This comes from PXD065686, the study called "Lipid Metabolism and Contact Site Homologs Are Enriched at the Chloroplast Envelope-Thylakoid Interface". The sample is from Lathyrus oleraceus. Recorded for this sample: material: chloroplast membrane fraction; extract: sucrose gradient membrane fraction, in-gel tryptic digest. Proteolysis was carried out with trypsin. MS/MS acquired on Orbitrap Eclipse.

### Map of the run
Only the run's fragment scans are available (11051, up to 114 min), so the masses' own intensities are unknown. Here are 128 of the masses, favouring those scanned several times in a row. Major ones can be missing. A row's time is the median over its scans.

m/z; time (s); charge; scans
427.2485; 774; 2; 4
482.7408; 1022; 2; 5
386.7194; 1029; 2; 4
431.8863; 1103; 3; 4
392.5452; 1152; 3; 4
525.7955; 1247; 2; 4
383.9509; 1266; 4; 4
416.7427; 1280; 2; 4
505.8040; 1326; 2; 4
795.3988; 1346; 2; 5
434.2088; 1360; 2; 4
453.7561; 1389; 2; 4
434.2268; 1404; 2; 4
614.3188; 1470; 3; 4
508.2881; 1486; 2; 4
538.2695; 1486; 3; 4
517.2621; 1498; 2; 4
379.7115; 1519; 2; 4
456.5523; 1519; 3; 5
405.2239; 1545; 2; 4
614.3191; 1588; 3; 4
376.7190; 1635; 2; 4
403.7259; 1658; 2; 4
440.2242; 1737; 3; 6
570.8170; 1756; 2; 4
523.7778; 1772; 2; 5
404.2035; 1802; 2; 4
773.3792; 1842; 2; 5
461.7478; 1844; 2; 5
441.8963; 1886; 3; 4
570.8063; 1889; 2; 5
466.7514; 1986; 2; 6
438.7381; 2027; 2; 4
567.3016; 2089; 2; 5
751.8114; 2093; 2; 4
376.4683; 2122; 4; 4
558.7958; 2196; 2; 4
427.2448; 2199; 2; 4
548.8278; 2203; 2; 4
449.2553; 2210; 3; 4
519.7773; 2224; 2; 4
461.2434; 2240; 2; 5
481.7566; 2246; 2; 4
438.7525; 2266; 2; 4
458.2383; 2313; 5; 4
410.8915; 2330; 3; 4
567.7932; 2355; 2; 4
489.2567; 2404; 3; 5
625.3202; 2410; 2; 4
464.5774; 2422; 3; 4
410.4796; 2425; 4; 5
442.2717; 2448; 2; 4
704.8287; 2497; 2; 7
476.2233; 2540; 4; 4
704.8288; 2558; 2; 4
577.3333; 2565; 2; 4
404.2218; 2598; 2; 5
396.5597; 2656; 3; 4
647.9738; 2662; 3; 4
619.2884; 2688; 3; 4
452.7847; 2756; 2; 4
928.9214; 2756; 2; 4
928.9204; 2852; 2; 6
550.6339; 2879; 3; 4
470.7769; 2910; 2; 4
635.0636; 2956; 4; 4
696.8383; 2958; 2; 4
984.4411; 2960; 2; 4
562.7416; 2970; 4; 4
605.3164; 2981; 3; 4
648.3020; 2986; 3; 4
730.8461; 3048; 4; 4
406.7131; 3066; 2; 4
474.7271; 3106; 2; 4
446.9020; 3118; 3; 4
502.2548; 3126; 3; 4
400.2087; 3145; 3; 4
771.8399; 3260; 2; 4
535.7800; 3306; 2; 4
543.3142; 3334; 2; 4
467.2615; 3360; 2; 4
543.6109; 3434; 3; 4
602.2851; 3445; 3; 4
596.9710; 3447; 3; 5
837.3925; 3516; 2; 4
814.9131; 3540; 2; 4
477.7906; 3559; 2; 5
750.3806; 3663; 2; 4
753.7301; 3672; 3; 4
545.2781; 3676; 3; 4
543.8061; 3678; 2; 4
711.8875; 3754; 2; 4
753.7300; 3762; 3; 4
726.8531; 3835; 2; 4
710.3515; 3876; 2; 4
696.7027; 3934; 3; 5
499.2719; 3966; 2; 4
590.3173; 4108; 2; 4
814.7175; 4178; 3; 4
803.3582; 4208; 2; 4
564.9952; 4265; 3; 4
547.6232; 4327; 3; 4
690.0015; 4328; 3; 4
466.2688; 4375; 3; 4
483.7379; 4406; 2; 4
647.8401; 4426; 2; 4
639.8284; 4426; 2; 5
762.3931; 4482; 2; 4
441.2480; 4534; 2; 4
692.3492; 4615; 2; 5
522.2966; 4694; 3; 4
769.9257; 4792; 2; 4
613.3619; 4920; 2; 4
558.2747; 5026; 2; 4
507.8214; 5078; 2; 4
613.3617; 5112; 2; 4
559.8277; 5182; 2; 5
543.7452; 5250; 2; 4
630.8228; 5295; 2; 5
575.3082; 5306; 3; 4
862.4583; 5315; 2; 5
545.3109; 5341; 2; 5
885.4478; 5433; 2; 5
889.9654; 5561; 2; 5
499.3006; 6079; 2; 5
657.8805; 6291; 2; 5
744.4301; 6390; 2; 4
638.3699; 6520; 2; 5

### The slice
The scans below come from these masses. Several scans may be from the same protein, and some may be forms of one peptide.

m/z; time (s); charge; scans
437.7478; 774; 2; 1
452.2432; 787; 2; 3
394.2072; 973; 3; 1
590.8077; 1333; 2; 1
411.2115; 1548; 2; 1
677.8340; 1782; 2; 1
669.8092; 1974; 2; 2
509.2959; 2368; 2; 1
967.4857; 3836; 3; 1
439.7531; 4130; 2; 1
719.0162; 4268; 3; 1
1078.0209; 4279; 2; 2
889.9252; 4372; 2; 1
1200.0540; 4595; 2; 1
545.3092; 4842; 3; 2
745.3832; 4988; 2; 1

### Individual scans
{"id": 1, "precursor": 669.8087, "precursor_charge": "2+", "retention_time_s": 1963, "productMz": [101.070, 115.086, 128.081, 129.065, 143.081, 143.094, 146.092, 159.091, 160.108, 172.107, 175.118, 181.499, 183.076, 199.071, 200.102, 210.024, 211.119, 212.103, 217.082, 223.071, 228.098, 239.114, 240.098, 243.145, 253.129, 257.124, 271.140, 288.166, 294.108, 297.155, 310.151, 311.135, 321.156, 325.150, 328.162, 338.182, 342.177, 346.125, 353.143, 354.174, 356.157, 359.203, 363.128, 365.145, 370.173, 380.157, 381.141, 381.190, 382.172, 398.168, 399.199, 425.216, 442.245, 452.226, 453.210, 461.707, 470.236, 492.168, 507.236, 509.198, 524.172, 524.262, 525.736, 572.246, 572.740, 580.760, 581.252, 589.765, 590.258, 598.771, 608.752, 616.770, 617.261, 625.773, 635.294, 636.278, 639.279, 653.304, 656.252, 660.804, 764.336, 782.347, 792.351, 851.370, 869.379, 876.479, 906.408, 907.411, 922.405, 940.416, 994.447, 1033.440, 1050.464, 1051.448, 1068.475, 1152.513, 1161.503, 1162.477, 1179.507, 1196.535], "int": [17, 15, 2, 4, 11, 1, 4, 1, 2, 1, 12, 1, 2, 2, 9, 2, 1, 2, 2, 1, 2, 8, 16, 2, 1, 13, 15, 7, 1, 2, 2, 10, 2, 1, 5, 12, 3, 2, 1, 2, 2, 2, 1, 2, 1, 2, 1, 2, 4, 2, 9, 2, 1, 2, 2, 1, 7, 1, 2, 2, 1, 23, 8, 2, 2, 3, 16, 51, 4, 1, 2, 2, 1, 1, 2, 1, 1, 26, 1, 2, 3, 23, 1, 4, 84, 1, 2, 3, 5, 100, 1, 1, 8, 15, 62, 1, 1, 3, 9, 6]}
Peptide call: AAQQASEEWYR 99%
From: Membrane-associated protein VIPP1, chloroplastic (VIPP1, Q03943)
Fragment annotation: y1 = 175.118, y2 = 338.182, y3 = 524.262, y4 = 653.304, y5 = 782.347, y6 = 869.379, y7 = 940.416, y8 = 1068.475, y9 = 1196.535, y9²⁺ = 598.771, b2 = 143.081, b3 = 271.140, b4 = 399.199, b5 = 470.236, y2-NH3 = 321.156, y3-NH3 = 507.236, y4-H2O = 635.294, y4-NH3 = 636.278, y5-H2O = 764.336, y6-H2O = 851.370, y7-H2O = 922.405, y7-H2O²⁺ = 461.707, y8-H2O = 1050.464, y8-NH3 = 1051.448, y8-H2O²⁺ = 525.736, y9-NH3 = 1179.507, y9-H2O²⁺ = 589.765, y9-NH3²⁺ = 590.258, y10-NH3²⁺ = 625.773, b3-H2O = 253.129, b4-H2O = 381.190, b4-NH3 = 382.172, b5-H2O = 452.226, b5-NH3 = 453.210, a2 = 115.086, a3 = 243.145, p-H2O²⁺ = 660.804, int(AQ-CO) = 172.107, int(SE-H2O) = 199.071, int(AQ) = 200.102, int(SE) = 217.082, int(QQ) = 257.124, int(AQQ) = 328.162, int(SEE) = 346.125, Imm-Q = 101.070, Imm-W = 159.091

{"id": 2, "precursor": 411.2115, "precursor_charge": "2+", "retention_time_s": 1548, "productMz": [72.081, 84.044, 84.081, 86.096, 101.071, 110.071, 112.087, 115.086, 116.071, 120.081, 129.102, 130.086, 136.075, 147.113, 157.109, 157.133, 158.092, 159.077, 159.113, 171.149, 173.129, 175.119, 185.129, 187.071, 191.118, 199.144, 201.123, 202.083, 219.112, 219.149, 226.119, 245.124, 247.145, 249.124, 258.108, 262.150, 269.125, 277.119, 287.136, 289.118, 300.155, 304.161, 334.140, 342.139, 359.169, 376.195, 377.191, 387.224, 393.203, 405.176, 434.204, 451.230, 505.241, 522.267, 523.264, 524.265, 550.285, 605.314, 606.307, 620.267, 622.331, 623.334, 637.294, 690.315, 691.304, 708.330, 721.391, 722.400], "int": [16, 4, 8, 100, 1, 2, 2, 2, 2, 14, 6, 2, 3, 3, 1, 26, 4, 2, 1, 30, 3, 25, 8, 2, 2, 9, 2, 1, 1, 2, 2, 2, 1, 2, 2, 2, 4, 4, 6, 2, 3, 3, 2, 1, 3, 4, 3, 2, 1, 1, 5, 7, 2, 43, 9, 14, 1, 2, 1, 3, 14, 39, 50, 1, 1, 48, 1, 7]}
Peptide call: IADAFER 99%
From: Protein translocase subunit SecA, chloroplastic (SecA, Q41062)
Fragment annotation: y1 = 175.119, y2 = 304.161, y3 = 451.230, y4 = 522.267, y5 = 637.294, y6 = 708.330, b2 = 185.129, b3 = 300.155, y1-H2O = 157.109, y1-NH3 = 158.092, y2-NH3 = 287.136, y3-NH3 = 434.204, y4-NH3 = 505.241, y5-NH3 = 620.267, y6-H2O = 690.315, y6-NH3 = 691.304, a2 = 157.133, int(AD-CO) = 159.077, int(AD) = 187.071, int(AF-CO) = 191.118, int(AF) = 219.112, int(FE-CO) = 249.124, int(ADA) = 258.108, int(FE) = 277.119, int(DAF) = 334.140, int(ADAF) = 405.176, Imm-E-H2O = 84.044, Imm-L/I = 86.096, Imm-R-NH3 = 112.087, Imm-F = 120.081

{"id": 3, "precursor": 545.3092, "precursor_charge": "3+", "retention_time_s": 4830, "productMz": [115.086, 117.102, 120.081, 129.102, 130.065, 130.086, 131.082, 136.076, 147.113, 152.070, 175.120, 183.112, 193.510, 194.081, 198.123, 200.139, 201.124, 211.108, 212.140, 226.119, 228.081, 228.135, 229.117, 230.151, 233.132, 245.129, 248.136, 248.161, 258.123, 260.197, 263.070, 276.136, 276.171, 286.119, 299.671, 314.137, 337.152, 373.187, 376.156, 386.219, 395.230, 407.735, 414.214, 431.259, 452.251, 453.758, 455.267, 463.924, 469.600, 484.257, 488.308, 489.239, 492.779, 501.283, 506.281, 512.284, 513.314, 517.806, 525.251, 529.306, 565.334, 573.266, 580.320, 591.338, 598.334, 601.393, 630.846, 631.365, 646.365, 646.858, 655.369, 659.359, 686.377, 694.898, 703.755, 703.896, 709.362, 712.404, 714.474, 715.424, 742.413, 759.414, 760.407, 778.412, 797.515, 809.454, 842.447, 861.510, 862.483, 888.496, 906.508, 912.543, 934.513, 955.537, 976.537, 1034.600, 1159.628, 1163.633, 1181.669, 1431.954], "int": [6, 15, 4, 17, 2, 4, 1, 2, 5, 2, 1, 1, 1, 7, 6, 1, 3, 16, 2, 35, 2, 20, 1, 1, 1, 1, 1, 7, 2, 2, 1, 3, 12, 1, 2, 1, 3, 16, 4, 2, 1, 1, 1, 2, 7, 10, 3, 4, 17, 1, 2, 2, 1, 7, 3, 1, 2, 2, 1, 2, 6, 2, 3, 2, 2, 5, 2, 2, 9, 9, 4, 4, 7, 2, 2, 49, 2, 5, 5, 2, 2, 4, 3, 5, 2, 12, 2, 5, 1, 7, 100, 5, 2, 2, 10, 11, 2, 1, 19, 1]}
Peptide call: VQPQFKPPFLGFTK 99%
From: Uncharacterized protein (KIW84_034414, A0A9D5B4C4)
Fragment annotation: y1 = 147.113, y2 = 248.161, y3 = 395.230, y4 = 452.251, y5 = 565.334, y6 = 712.404, y7 = 809.454, y8 = 906.508, y8²⁺ = 453.758, y9 = 1034.600, y9²⁺ = 517.806, y10 = 1181.669, y10²⁺ = 591.338, y11²⁺ = 655.369, y12²⁺ = 703.896, y12³⁺ = 469.600, y13³⁺ = 512.284, b2 = 228.135, y1-H2O = 129.102, y1-NH3 = 130.086, y2-H2O = 230.151, y8-H2O = 888.496, y11-H2O²⁺ = 646.365, y11-NH3²⁺ = 646.858, y13-NH3²⁺ = 759.414, b2-NH3 = 211.108, a2 = 200.139, int(QP-CO) = 198.123, int(QP) = 226.119, int(PF) = 245.129, int(QF) = 276.136, int(FK) = 276.171, int(PQF) = 373.187, int(PPFL) = 455.267, int(PQFK) = 501.283, int(PQFKP) = 598.334, int(PPFLGF) = 659.359, Imm-F = 120.081

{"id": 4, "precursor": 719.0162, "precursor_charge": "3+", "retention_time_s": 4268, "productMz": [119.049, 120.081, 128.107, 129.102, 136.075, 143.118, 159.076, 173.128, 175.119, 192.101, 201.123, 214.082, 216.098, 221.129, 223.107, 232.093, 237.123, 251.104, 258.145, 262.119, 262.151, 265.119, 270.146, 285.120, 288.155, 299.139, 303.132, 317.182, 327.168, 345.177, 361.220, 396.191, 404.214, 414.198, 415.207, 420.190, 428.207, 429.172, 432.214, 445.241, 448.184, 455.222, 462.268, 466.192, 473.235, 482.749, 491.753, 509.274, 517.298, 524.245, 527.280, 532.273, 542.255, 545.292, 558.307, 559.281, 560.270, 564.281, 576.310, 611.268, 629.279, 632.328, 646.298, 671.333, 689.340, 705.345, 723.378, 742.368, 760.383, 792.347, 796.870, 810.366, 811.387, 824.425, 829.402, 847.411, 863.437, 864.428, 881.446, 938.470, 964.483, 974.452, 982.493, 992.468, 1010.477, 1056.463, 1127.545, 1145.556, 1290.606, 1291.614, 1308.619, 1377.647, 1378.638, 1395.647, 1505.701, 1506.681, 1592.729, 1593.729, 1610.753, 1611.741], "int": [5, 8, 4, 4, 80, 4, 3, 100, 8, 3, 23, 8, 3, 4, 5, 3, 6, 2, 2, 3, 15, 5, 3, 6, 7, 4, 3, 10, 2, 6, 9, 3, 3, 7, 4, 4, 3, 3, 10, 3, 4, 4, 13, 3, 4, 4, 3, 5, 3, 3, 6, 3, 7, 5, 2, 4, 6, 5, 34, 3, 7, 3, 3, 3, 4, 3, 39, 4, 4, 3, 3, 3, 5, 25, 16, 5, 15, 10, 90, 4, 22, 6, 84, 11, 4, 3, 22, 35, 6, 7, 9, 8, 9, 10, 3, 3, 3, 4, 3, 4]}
Peptide call: TVSSGISGASYYTGTFNTVSR 98%
From: Photosynthesis system II assembly factor Ycf48/Hcf136-like domain-containing protein (KIW84_074030, A0A9D4ZY36)
Fragment annotation: y1 = 175.119, y2 = 262.151, y3 = 361.220, y4 = 462.268, y5 = 576.310, y6 = 723.378, y7 = 824.425, y8 = 881.446, y9 = 982.493, y9²⁺ = 491.753, y10 = 1145.556, y11 = 1308.619, y12 = 1395.647, y15 = 1610.753, b2 = 201.123, b3 = 288.155, b5 = 432.214, b6 = 545.292, b7 = 632.328, b8 = 689.340, b9 = 760.383, b10 = 847.411, b11 = 1010.477, y4-NH3 = 445.241, y5-NH3 = 559.281, y8-H2O = 863.437, y8-NH3 = 864.428, y9-H2O = 964.483, y9-H2O²⁺ = 482.749, y10-H2O = 1127.545, y10-H2O²⁺ = 564.281, y11-H2O = 1290.606, y11-NH3²⁺ = 646.298, y12-H2O = 1377.647, y12-NH3 = 1378.638, y14-H2O = 1505.701, y14-NH3 = 1506.681, y15-H2O = 1592.729, y15-NH3 = 1593.729, y15-H2O²⁺ = 796.870, b3-H2O = 270.146, b5-H2O = 414.198, b6-H2O = 527.280, b8-H2O = 671.333, b9-H2O = 742.368, b10-H2O = 829.402, b11-H2O = 992.468, a2 = 173.128, a5 = 404.214, a6 = 517.298, int(AS) = 159.076, int(SSG-H2O) = 214.082, int(NT) = 216.098, int(SY-CO) = 223.107, int(SSG) = 232.093, int(YT-CO) = 237.123, int(SY) = 251.104, int(SGI) = 258.145, int(FN) = 262.119, int(YT) = 265.119, int(SGAS) = 303.132, int(SSGI) = 345.177, int(GTFN) = 420.190, Imm-F = 120.081, Imm-Y = 136.075, y11-H2O M+1 = 1291.614

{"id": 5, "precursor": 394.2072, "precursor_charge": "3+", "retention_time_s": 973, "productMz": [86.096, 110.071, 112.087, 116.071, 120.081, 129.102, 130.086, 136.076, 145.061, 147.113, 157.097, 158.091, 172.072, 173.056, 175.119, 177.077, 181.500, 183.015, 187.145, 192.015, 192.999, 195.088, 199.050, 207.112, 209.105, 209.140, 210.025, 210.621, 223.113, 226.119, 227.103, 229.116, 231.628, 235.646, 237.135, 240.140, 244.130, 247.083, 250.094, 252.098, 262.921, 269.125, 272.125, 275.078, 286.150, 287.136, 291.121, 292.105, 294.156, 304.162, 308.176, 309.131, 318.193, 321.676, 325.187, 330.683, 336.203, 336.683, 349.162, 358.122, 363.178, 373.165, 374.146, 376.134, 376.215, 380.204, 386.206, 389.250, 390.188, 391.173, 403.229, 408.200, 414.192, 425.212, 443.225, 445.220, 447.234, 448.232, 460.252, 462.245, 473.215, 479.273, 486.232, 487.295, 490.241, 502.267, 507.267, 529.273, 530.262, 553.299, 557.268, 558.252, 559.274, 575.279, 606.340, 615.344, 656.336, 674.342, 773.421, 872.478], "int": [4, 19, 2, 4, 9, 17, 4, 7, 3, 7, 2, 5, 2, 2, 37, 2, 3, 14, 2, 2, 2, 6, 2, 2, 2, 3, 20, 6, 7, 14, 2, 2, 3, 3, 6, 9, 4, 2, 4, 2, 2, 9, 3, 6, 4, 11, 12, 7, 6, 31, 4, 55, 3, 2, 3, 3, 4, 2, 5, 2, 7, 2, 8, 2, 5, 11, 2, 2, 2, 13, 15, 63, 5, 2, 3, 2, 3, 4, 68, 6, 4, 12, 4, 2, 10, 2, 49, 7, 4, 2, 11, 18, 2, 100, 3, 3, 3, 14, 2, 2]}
Peptide call: NGHVVVN(+0.98)GVER 99%
From: signal peptidase I (KIW84_070406, A0A9D4ZUE7)
Fragment annotation: y1 = 175.119, y2 = 304.162, y3 = 403.229, y4 = 460.252, y5 = 575.279, y6 = 674.342, y7 = 773.421, y8 = 872.478, b2 = 172.072, b3 = 309.131, b4 = 408.200, b5 = 507.267, b6 = 606.340, y1-NH3 = 158.091, y2-H2O = 286.150, y2-NH3 = 287.136, y3-NH3 = 386.206, y4-NH3 = 443.225, y5-H2O = 557.268, y5-NH3 = 558.252, y6-H2O = 656.336, b3-H2O = 291.121, b3-NH3 = 292.105, b4-H2O = 390.188, b4-NH3 = 391.173, b5-NH3 = 490.241, a4 = 380.204, a5 = 479.273, int(GV-CO) = 129.102, int(N(+0.98)G-CO) = 145.061, int(GV) = 157.097, int(N(+0.98)G) = 173.056, int(GH) = 195.088, int(HV-CO) = 209.140, int(VE) = 229.116, int(HV) = 237.135, int(VN(+0.98)G) = 272.125, int(GHV) = 294.156, int(HVV) = 336.203, Imm-H = 110.071, Imm-R-NH3 = 112.087

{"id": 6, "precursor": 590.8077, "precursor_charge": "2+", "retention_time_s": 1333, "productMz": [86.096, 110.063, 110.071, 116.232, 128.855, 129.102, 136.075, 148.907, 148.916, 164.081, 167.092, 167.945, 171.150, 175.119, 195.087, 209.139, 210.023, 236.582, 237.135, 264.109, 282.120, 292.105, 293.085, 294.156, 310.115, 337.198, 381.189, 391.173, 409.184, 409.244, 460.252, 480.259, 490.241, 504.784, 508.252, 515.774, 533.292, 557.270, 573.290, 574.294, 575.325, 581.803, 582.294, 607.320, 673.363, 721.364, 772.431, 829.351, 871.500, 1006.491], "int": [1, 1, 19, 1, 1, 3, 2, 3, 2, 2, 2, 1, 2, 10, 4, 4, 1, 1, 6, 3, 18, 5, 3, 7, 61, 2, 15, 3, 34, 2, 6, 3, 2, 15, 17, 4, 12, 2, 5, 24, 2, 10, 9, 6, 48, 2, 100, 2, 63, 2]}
Peptide call: N(+0.98)GHVVVNGVER 99%
From: signal peptidase I (KIW84_070406, A0A9D4ZUE7)
Fragment annotation: y1 = 175.119, y4 = 460.252, y5 = 574.294, y6 = 673.363, y7 = 772.431, y8 = 871.500, y9²⁺ = 504.784, y10²⁺ = 533.292, b3 = 310.115, b4 = 409.184, b5 = 508.252, b6 = 607.320, b7 = 721.364, b10 = 1006.491, y5-NH3 = 557.270, b3-H2O = 292.105, b3-NH3 = 293.085, b4-H2O = 391.173, b5-H2O = 490.241, a3 = 282.120, a4 = 381.189, a5 = 480.259, p-H2O²⁺ = 581.803, p-NH3²⁺ = 582.294, int(GH-CO) = 167.092, int(GH) = 195.087, int(HV-CO) = 209.139, int(HV) = 237.135, int(GHV) = 294.156, Imm-H = 110.071

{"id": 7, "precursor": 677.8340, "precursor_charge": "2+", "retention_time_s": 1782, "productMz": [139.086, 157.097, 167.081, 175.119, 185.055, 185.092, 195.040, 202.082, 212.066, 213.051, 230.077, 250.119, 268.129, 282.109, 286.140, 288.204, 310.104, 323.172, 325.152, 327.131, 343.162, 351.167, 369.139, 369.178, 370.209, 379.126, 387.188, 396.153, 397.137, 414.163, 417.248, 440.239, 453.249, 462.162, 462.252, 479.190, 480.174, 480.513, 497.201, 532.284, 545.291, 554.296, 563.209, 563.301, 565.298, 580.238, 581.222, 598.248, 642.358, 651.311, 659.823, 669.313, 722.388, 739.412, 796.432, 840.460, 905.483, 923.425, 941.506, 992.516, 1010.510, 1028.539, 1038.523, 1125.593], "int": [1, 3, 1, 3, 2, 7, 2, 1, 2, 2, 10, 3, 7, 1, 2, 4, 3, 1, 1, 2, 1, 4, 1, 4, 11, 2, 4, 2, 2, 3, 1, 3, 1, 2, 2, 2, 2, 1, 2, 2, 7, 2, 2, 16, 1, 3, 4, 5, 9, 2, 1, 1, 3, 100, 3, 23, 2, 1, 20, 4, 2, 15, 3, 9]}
Peptide call: DNPSTTPPQEIR 99%
From: Thioredoxin-like protein HCF164, chloroplastic (KIW84_024809, A0A9D4YHQ4)
Fragment annotation: y1 = 175.119, y2 = 288.204, y3 = 417.248, y5 = 642.358, y6 = 739.412, y6²⁺ = 370.209, y7 = 840.460, y8 = 941.506, y9 = 1028.539, y10 = 1125.593, y10²⁺ = 563.301, b2 = 230.077, b3 = 327.131, b4 = 414.163, y6-NH3 = 722.388, y8-H2O²⁺ = 462.252, y10-H2O²⁺ = 554.296, b2-H2O = 212.066, b2-NH3 = 213.051, b3-NH3 = 310.104, b4-H2O = 396.153, b4-NH3 = 397.137, b5-H2O = 497.201, b6-H2O = 598.248, a2 = 202.082, int(PS-CO) = 157.097, int(PS-H2O) = 167.081, int(PS) = 185.092, int(PST-H2O) = 268.129, int(PST) = 286.140, int(PPQ) = 323.172, int(PSTT) = 387.188, int(PPQEI) = 565.298

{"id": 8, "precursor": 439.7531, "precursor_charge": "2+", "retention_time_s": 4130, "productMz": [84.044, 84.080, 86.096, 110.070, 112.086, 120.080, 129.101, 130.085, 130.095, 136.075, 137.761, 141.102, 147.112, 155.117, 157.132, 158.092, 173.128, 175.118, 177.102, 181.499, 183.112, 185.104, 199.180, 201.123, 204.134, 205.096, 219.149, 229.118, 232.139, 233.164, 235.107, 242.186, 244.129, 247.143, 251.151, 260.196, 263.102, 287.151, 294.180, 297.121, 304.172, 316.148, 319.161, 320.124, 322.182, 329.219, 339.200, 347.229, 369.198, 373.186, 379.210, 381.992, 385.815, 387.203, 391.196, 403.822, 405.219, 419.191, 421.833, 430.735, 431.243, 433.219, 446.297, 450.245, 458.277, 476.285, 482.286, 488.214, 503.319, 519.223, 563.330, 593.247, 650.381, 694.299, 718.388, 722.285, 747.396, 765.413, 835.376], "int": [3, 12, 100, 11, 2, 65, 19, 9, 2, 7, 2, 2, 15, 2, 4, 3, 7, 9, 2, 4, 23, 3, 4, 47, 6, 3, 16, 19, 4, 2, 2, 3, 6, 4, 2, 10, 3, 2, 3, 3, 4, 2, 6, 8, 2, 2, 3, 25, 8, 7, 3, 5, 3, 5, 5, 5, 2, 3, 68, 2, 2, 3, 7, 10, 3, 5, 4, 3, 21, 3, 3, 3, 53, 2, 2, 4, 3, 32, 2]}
Peptide call: LDFGVSLK 99%
From: Thioredoxin-like protein HCF164, chloroplastic (KIW84_024809, A0A9D4YHQ4)
Fragment annotation: y1 = 147.112, y2 = 260.196, y3 = 347.229, y4 = 446.297, y5 = 503.319, y6 = 650.381, y7 = 765.413, b2 = 229.118, y1-H2O = 129.101, y1-NH3 = 130.085, y2-H2O = 242.186, y3-H2O = 329.219, y7-H2O = 747.396, a2 = 201.123, p-NH3²⁺ = 431.243, int(FG-CO) = 177.102, int(FG) = 205.096, int(DF-CO) = 235.107, int(GVS) = 244.129, int(DF) = 263.102, int(DFG) = 320.124, int(FGVS) = 391.196, int(DFGV) = 419.191, Imm-K-NH3 = 84.080, Imm-L/I = 86.096, Imm-F = 120.080

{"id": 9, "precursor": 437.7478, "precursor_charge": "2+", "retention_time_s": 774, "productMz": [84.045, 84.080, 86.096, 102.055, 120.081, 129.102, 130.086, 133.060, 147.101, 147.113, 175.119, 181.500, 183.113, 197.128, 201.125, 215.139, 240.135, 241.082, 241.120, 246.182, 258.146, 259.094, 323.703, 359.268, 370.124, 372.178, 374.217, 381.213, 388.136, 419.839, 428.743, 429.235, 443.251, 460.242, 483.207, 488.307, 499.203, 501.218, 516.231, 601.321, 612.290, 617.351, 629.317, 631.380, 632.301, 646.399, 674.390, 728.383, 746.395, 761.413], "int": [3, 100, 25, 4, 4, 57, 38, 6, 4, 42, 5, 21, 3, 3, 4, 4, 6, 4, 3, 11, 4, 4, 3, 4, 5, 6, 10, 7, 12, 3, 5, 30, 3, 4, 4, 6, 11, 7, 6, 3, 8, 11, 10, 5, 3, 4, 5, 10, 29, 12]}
Peptide call: KEEELVK 99%
From: Photosynthetic NDH subunit of subcomplex B 4, chloroplastic (KIW84_055528, A0A9D5AFW4)
Fragment annotation: y1 = 147.113, y2 = 246.182, y3 = 359.268, y4 = 488.307, y5 = 617.351, y6 = 746.395, b2 = 258.146, b4 = 516.231, b5 = 629.317, b6 = 728.383, y1-H2O = 129.102, y1-NH3 = 130.086, b2-H2O = 240.135, b2-NH3 = 241.120, b4-NH3 = 499.203, b5-NH3 = 612.290, a5 = 601.321, p-H2O²⁺ = 428.743, p-NH3²⁺ = 429.235, int(EE-H2O) = 241.082, int(EE) = 259.094, int(EEE-H2O) = 370.124, int(EEL) = 372.178, int(EEE) = 388.136, int(EEEL) = 501.218, Imm-E-H2O = 84.045, Imm-K-NH3 = 84.080, Imm-L/I = 86.096, Imm-E = 102.055

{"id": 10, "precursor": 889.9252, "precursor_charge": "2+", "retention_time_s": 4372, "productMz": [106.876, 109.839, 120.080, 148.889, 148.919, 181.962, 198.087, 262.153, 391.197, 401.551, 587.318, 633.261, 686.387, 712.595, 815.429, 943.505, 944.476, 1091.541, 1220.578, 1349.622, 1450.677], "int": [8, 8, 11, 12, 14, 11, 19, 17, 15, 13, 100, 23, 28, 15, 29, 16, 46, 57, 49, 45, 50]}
Peptide call: GTGITEEFEEVPVQ(+0.98)SR 98%
From: Photosynthesis system II assembly factor Ycf48/Hcf136-like domain-containing protein (KIW84_074030, A0A9D4ZY36)
Fragment annotation: y2 = 262.153, y3 = 391.197, y5 = 587.318, y6 = 686.387, y7 = 815.429, y8 = 944.476, y9 = 1091.541, y10 = 1220.578, y11 = 1349.622, y12 = 1450.677, b3-H2O = 198.087, Imm-F = 120.080

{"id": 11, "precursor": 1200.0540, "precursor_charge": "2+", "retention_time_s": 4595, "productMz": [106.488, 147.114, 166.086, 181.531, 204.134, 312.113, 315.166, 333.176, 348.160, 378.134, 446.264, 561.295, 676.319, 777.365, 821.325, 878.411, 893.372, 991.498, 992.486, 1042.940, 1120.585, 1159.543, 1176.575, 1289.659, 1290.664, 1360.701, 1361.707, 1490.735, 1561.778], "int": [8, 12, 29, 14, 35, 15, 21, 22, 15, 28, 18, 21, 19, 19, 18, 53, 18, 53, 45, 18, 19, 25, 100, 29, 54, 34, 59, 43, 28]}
Peptide call: VM(+15.99)TM(+15.99)ESQAEALGQLTTDDLEGK 99%
From: Membrane-associated protein VIPP1, chloroplastic (VIPP1, Q03943)
Fragment annotation: y1 = 147.114, y2 = 204.134, y3 = 333.176, y4 = 446.264, y5 = 561.295, y6 = 676.319, y7 = 777.365, y8 = 878.411, y9 = 991.498, y11 = 1176.575, y12 = 1289.659, y13 = 1360.701, b3 = 348.160, y3-H2O = 315.166, y11-NH3 = 1159.543, b7-H2O = 821.325, int(TM(+15.99)E) = 378.134

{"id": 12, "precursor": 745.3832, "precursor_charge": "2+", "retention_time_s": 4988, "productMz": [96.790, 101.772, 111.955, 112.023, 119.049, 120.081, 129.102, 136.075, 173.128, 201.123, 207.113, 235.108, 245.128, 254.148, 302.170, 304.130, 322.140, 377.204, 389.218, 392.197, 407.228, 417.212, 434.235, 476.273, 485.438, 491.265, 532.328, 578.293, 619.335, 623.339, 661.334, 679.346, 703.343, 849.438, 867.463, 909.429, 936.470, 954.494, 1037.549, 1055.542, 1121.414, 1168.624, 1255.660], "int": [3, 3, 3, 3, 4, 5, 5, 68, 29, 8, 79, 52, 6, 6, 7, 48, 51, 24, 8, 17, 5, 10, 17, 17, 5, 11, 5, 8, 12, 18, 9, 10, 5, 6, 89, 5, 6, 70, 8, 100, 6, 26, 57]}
Peptide call: YASLTSPFFVTEK 99%
From: mTERF protein (KIW84_014242, A0A9D5GYV8)
Fragment annotation: y3 = 377.204, y4 = 476.273, y5 = 623.339, y7 = 867.463, y7²⁺ = 434.235, y8 = 954.494, y9 = 1055.542, y10 = 1168.624, y11 = 1255.660, b2 = 235.108, b3 = 322.140, y1-H2O = 129.102, b3-H2O = 304.130, b4-H2O = 417.212, a2 = 207.113, int(SL-CO) = 173.128, int(SL) = 201.123, int(PF) = 245.128, int(SLT) = 302.170, int(PFF) = 392.197, int(PFFV) = 491.265, Imm-F = 120.081, Imm-Y = 136.075

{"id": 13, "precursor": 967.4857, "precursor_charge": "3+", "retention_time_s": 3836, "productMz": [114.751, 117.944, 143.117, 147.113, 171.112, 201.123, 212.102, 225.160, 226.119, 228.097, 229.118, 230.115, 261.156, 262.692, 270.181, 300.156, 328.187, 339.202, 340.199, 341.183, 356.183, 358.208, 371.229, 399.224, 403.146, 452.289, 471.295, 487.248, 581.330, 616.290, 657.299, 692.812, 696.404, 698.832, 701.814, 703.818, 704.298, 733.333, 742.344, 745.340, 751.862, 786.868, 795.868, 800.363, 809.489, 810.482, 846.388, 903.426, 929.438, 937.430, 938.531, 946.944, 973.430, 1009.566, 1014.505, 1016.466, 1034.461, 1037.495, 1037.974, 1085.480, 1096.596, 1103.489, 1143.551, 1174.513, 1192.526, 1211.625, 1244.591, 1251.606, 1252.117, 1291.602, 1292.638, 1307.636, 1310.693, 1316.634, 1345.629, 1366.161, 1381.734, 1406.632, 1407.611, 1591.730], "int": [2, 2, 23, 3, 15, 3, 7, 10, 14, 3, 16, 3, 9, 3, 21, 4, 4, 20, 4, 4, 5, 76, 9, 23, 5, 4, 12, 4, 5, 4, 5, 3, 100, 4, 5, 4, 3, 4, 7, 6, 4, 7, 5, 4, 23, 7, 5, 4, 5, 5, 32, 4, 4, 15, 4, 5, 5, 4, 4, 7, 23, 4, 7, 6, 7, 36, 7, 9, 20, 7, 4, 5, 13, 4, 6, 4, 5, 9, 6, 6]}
Peptide call: AVVEPSSSKEETTSSAVDSAELPQLPNK 99%
From: Thioredoxin-like protein HCF164, chloroplastic (KIW84_024809, A0A9D4YHQ4)
Fragment annotation: y1 = 147.113, y2 = 261.156, y3 = 358.208, y4 = 471.295, y6 = 696.404, y7 = 809.489, y8 = 938.531, y9 = 1009.566, y10 = 1096.596, y11 = 1211.625, y12 = 1310.693, y13 = 1381.734, y24²⁺ = 1251.606, b2 = 171.112, b3 = 270.181, b4 = 399.224, b10 = 1014.505, b11 = 1143.551, b12 = 1244.591, b13 = 1345.629, b16²⁺ = 795.868, y3-H2O = 340.199, y3-NH3 = 341.183, y25-NH3²⁺ = 1307.636, b16-H2O²⁺ = 786.868, b19-H2O²⁺ = 937.430, b20-NH3²⁺ = 973.430, b21-NH3²⁺ = 1037.974, a2 = 143.117, a4 = 371.229, int(VE-CO) = 201.123, int(PN) = 212.102, int(PQ) = 226.119, int(VE) = 229.118, int(VVE) = 328.187, int(LPQ) = 339.202, int(DSAE) = 403.146, int(LPQL) = 452.289, int(PSSSK) = 487.248, int(PSSSKE) = 616.290, y24²⁺ M+1 = 1252.117

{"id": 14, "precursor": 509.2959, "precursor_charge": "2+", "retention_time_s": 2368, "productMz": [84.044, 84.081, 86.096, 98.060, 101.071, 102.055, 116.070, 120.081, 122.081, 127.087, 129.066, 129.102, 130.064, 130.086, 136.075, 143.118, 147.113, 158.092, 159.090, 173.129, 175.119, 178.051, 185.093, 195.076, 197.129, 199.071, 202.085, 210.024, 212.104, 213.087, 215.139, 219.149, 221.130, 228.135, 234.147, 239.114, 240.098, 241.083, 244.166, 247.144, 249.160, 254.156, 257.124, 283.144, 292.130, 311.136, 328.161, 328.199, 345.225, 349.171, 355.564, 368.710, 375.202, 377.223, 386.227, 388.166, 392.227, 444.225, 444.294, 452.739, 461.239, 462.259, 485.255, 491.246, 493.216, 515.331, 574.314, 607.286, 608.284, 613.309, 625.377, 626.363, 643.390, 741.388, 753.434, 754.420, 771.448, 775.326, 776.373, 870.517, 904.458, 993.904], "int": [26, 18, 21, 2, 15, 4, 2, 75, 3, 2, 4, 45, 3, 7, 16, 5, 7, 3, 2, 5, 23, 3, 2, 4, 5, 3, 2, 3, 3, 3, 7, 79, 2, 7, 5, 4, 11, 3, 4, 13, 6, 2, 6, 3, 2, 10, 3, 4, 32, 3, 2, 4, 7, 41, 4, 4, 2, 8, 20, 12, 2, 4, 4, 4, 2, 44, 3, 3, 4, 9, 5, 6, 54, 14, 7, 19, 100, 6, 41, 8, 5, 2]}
Peptide call: FVQQAVGLR 99%
From: Protein translocase subunit SecA, chloroplastic (SecA, Q41062)
Fragment annotation: y1 = 175.119, y3 = 345.225, y4 = 444.294, y5 = 515.331, y6 = 643.390, y7 = 771.448, y7²⁺ = 386.227, y8 = 870.517, b2 = 247.144, b3 = 375.202, y1-NH3 = 158.092, y3-NH3 = 328.199, y6-NH3 = 626.363, y7-NH3 = 754.420, b4-H2O = 485.255, a2 = 219.149, int(VQ) = 228.135, int(QQ) = 257.124, int(QQA) = 328.161, Imm-Q-NH3 = 84.044, Imm-L/I = 86.096, Imm-Q = 101.071, Imm-F = 120.081

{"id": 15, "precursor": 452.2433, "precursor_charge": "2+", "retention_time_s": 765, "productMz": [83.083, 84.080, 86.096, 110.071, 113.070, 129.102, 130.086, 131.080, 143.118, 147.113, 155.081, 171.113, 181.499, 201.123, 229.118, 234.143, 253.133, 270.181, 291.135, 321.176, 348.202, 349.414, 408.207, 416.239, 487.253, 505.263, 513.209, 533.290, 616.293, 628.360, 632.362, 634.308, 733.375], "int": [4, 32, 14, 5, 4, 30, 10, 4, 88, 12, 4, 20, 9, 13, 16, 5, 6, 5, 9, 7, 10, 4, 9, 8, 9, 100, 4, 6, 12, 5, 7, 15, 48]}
Relative to scan 13, this peptide measures about 1996.96 Da lighter. The peaks in common include that scan's b2, b3 and y1.
Peptide call: AVVEPSSSK 99%
From: Thioredoxin-like protein HCF164, chloroplastic (KIW84_024809, A0A9D4YHQ4)
Fragment annotation: y1 = 147.113, y2 = 234.143, y3 = 321.176, y4 = 408.207, y5 = 505.263, y5²⁺ = 253.133, y6 = 634.308, y7 = 733.375, b2 = 171.113, b3 = 270.181, y1-H2O = 129.102, y1-NH3 = 130.086, y5-H2O = 487.253, y6-H2O = 616.293, a2 = 143.118, int(VE-CO) = 201.123, int(VE) = 229.118, Imm-K-NH3 = 84.080

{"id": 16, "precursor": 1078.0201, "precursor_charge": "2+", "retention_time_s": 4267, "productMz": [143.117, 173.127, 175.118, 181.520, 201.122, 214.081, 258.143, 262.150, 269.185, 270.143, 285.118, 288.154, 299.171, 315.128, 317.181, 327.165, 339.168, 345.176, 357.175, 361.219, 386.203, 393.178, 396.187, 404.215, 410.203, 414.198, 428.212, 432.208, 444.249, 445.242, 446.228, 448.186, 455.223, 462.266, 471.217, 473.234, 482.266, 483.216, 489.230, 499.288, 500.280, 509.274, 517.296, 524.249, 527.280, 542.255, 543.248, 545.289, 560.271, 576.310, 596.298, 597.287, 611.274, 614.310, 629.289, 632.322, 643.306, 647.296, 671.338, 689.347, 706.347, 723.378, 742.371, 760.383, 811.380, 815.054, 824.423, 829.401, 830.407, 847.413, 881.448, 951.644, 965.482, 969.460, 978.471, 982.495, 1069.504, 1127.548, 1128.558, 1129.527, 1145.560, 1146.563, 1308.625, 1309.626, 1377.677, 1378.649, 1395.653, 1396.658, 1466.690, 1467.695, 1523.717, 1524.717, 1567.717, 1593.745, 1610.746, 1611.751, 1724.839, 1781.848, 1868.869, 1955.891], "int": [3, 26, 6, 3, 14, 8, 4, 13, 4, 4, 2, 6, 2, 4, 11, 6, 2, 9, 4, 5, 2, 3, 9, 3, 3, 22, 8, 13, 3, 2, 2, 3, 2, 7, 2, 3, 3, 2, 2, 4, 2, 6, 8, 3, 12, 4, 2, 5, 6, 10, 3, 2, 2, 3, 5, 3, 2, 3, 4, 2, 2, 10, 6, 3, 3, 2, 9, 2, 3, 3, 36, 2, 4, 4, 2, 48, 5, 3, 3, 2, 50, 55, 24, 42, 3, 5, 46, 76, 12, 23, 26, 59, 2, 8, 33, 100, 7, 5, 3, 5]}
Same neutral mass as scan 4, at another charge and at about the same time. Shared peaks include scan 4's y6, y7, y8, y9, y10, y11, y12 and y15.
Peptide call: TVSSGISGASYYTGTFNTVSR 98%
From: Photosynthesis system II assembly factor Ycf48/Hcf136-like domain-containing protein (KIW84_074030, A0A9D4ZY36)
Fragment annotation: y1 = 175.118, y2 = 262.150, y3 = 361.219, y4 = 462.266, y5 = 576.310, y6 = 723.378, y7 = 824.423, y8 = 881.448, y9 = 982.495, y10 = 1145.560, y11 = 1308.625, y12 = 1395.653, y13 = 1466.690, y14 = 1523.717, y15 = 1610.746, b2 = 201.122, b3 = 288.154, b5 = 432.208, b6 = 545.289, b7 = 632.322, b8 = 689.347, b9 = 760.383, b10 = 847.413, y4-NH3 = 445.242, y6-NH3 = 706.347, y10-H2O = 1127.548, b3-H2O = 270.143, b4-H2O = 357.175, b5-H2O = 414.198, b6-H2O = 527.280, b7-H2O = 614.310, b8-H2O = 671.338, b9-H2O = 742.371, b10-H2O = 829.401, a2 = 173.127, a5 = 404.215, a6 = 517.296, p-NH3²⁺ = 1069.504, int(SGI) = 258.143, int(SSGI) = 345.176, y10-H2O M+1 = 1128.558, y10 M+1 = 1146.563, y12 M+1 = 1396.658

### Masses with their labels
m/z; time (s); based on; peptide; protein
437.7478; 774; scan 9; KEEELVK; Photosynthetic NDH subunit of subcomplex B 4, chloroplastic (A0A9D5AFW4)
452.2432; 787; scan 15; AVVEPSSSK; Thioredoxin-like protein HCF164, chloroplastic (A0A9D4YHQ4)
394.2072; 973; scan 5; NGHVVVN(+0.98)GVER; signal peptidase I (A0A9D4ZUE7)
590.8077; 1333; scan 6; N(+0.98)GHVVVNGVER; signal peptidase I (A0A9D4ZUE7)
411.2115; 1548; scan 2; IADAFER; SecA
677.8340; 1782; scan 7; DNPSTTPPQEIR; Thioredoxin-like protein HCF164, chloroplastic (A0A9D4YHQ4)
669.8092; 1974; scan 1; AAQQASEEWYR; VIPP1
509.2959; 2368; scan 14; FVQQAVGLR; SecA
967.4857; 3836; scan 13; AVVEPSSSKEETTSSAVDSAELPQLPNK; Thioredoxin-like protein HCF164, chloroplastic (A0A9D4YHQ4)
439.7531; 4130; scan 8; LDFGVSLK; Thioredoxin-like protein HCF164, chloroplastic (A0A9D4YHQ4)
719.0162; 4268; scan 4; TVSSGISGASYYTGTFNTVSR; Photosynthesis system II assembly factor Ycf48/Hcf136-like domain-containing protein (A0A9D4ZY36)
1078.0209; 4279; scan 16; TVSSGISGASYYTGTFNTVSR; Photosynthesis system II assembly factor Ycf48/Hcf136-like domain-containing protein (A0A9D4ZY36)
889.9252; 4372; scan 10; GTGITEEFEEVPVQ(+0.98)SR; Photosynthesis system II assembly factor Ycf48/Hcf136-like domain-containing protein (A0A9D4ZY36)
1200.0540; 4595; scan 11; VM(+15.99)TM(+15.99)ESQAEALGQLTTDDLEGK; VIPP1
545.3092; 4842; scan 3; VQPQFKPPFLGFTK; Uncharacterized protein (A0A9D5B4C4)
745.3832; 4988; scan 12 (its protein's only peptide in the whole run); YASLTSPFFVTEK; mTERF protein (A0A9D5GYV8) (rests on one peptide)

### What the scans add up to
- Scans 1 and 11: 2 peptides of Membrane-associated protein VIPP1, chloroplastic (VIPP1, Q03943). These scans cover residues 123-133 and 235-256 of its 323 residues.
- Scans 2 and 14: 2 peptides of Protein translocase subunit SecA, chloroplastic (SecA, Q41062). These scans cover residues 304-310 and 922-930 of its 1011 residues.
- Scans 4, 10 and 16: 2 peptides of Photosynthesis system II assembly factor Ycf48/Hcf136-like domain-containing protein (KIW84_074030, A0A9D4ZY36). These scans cover residues 225-245 and 307-322 of its 394 residues.
- Scans 7, 8, 13 and 15: 4 peptides of Thioredoxin-like protein HCF164, chloroplastic (KIW84_024809, A0A9D4YHQ4). These scans cover residues 52-91 and 114-121 of its 260 residues.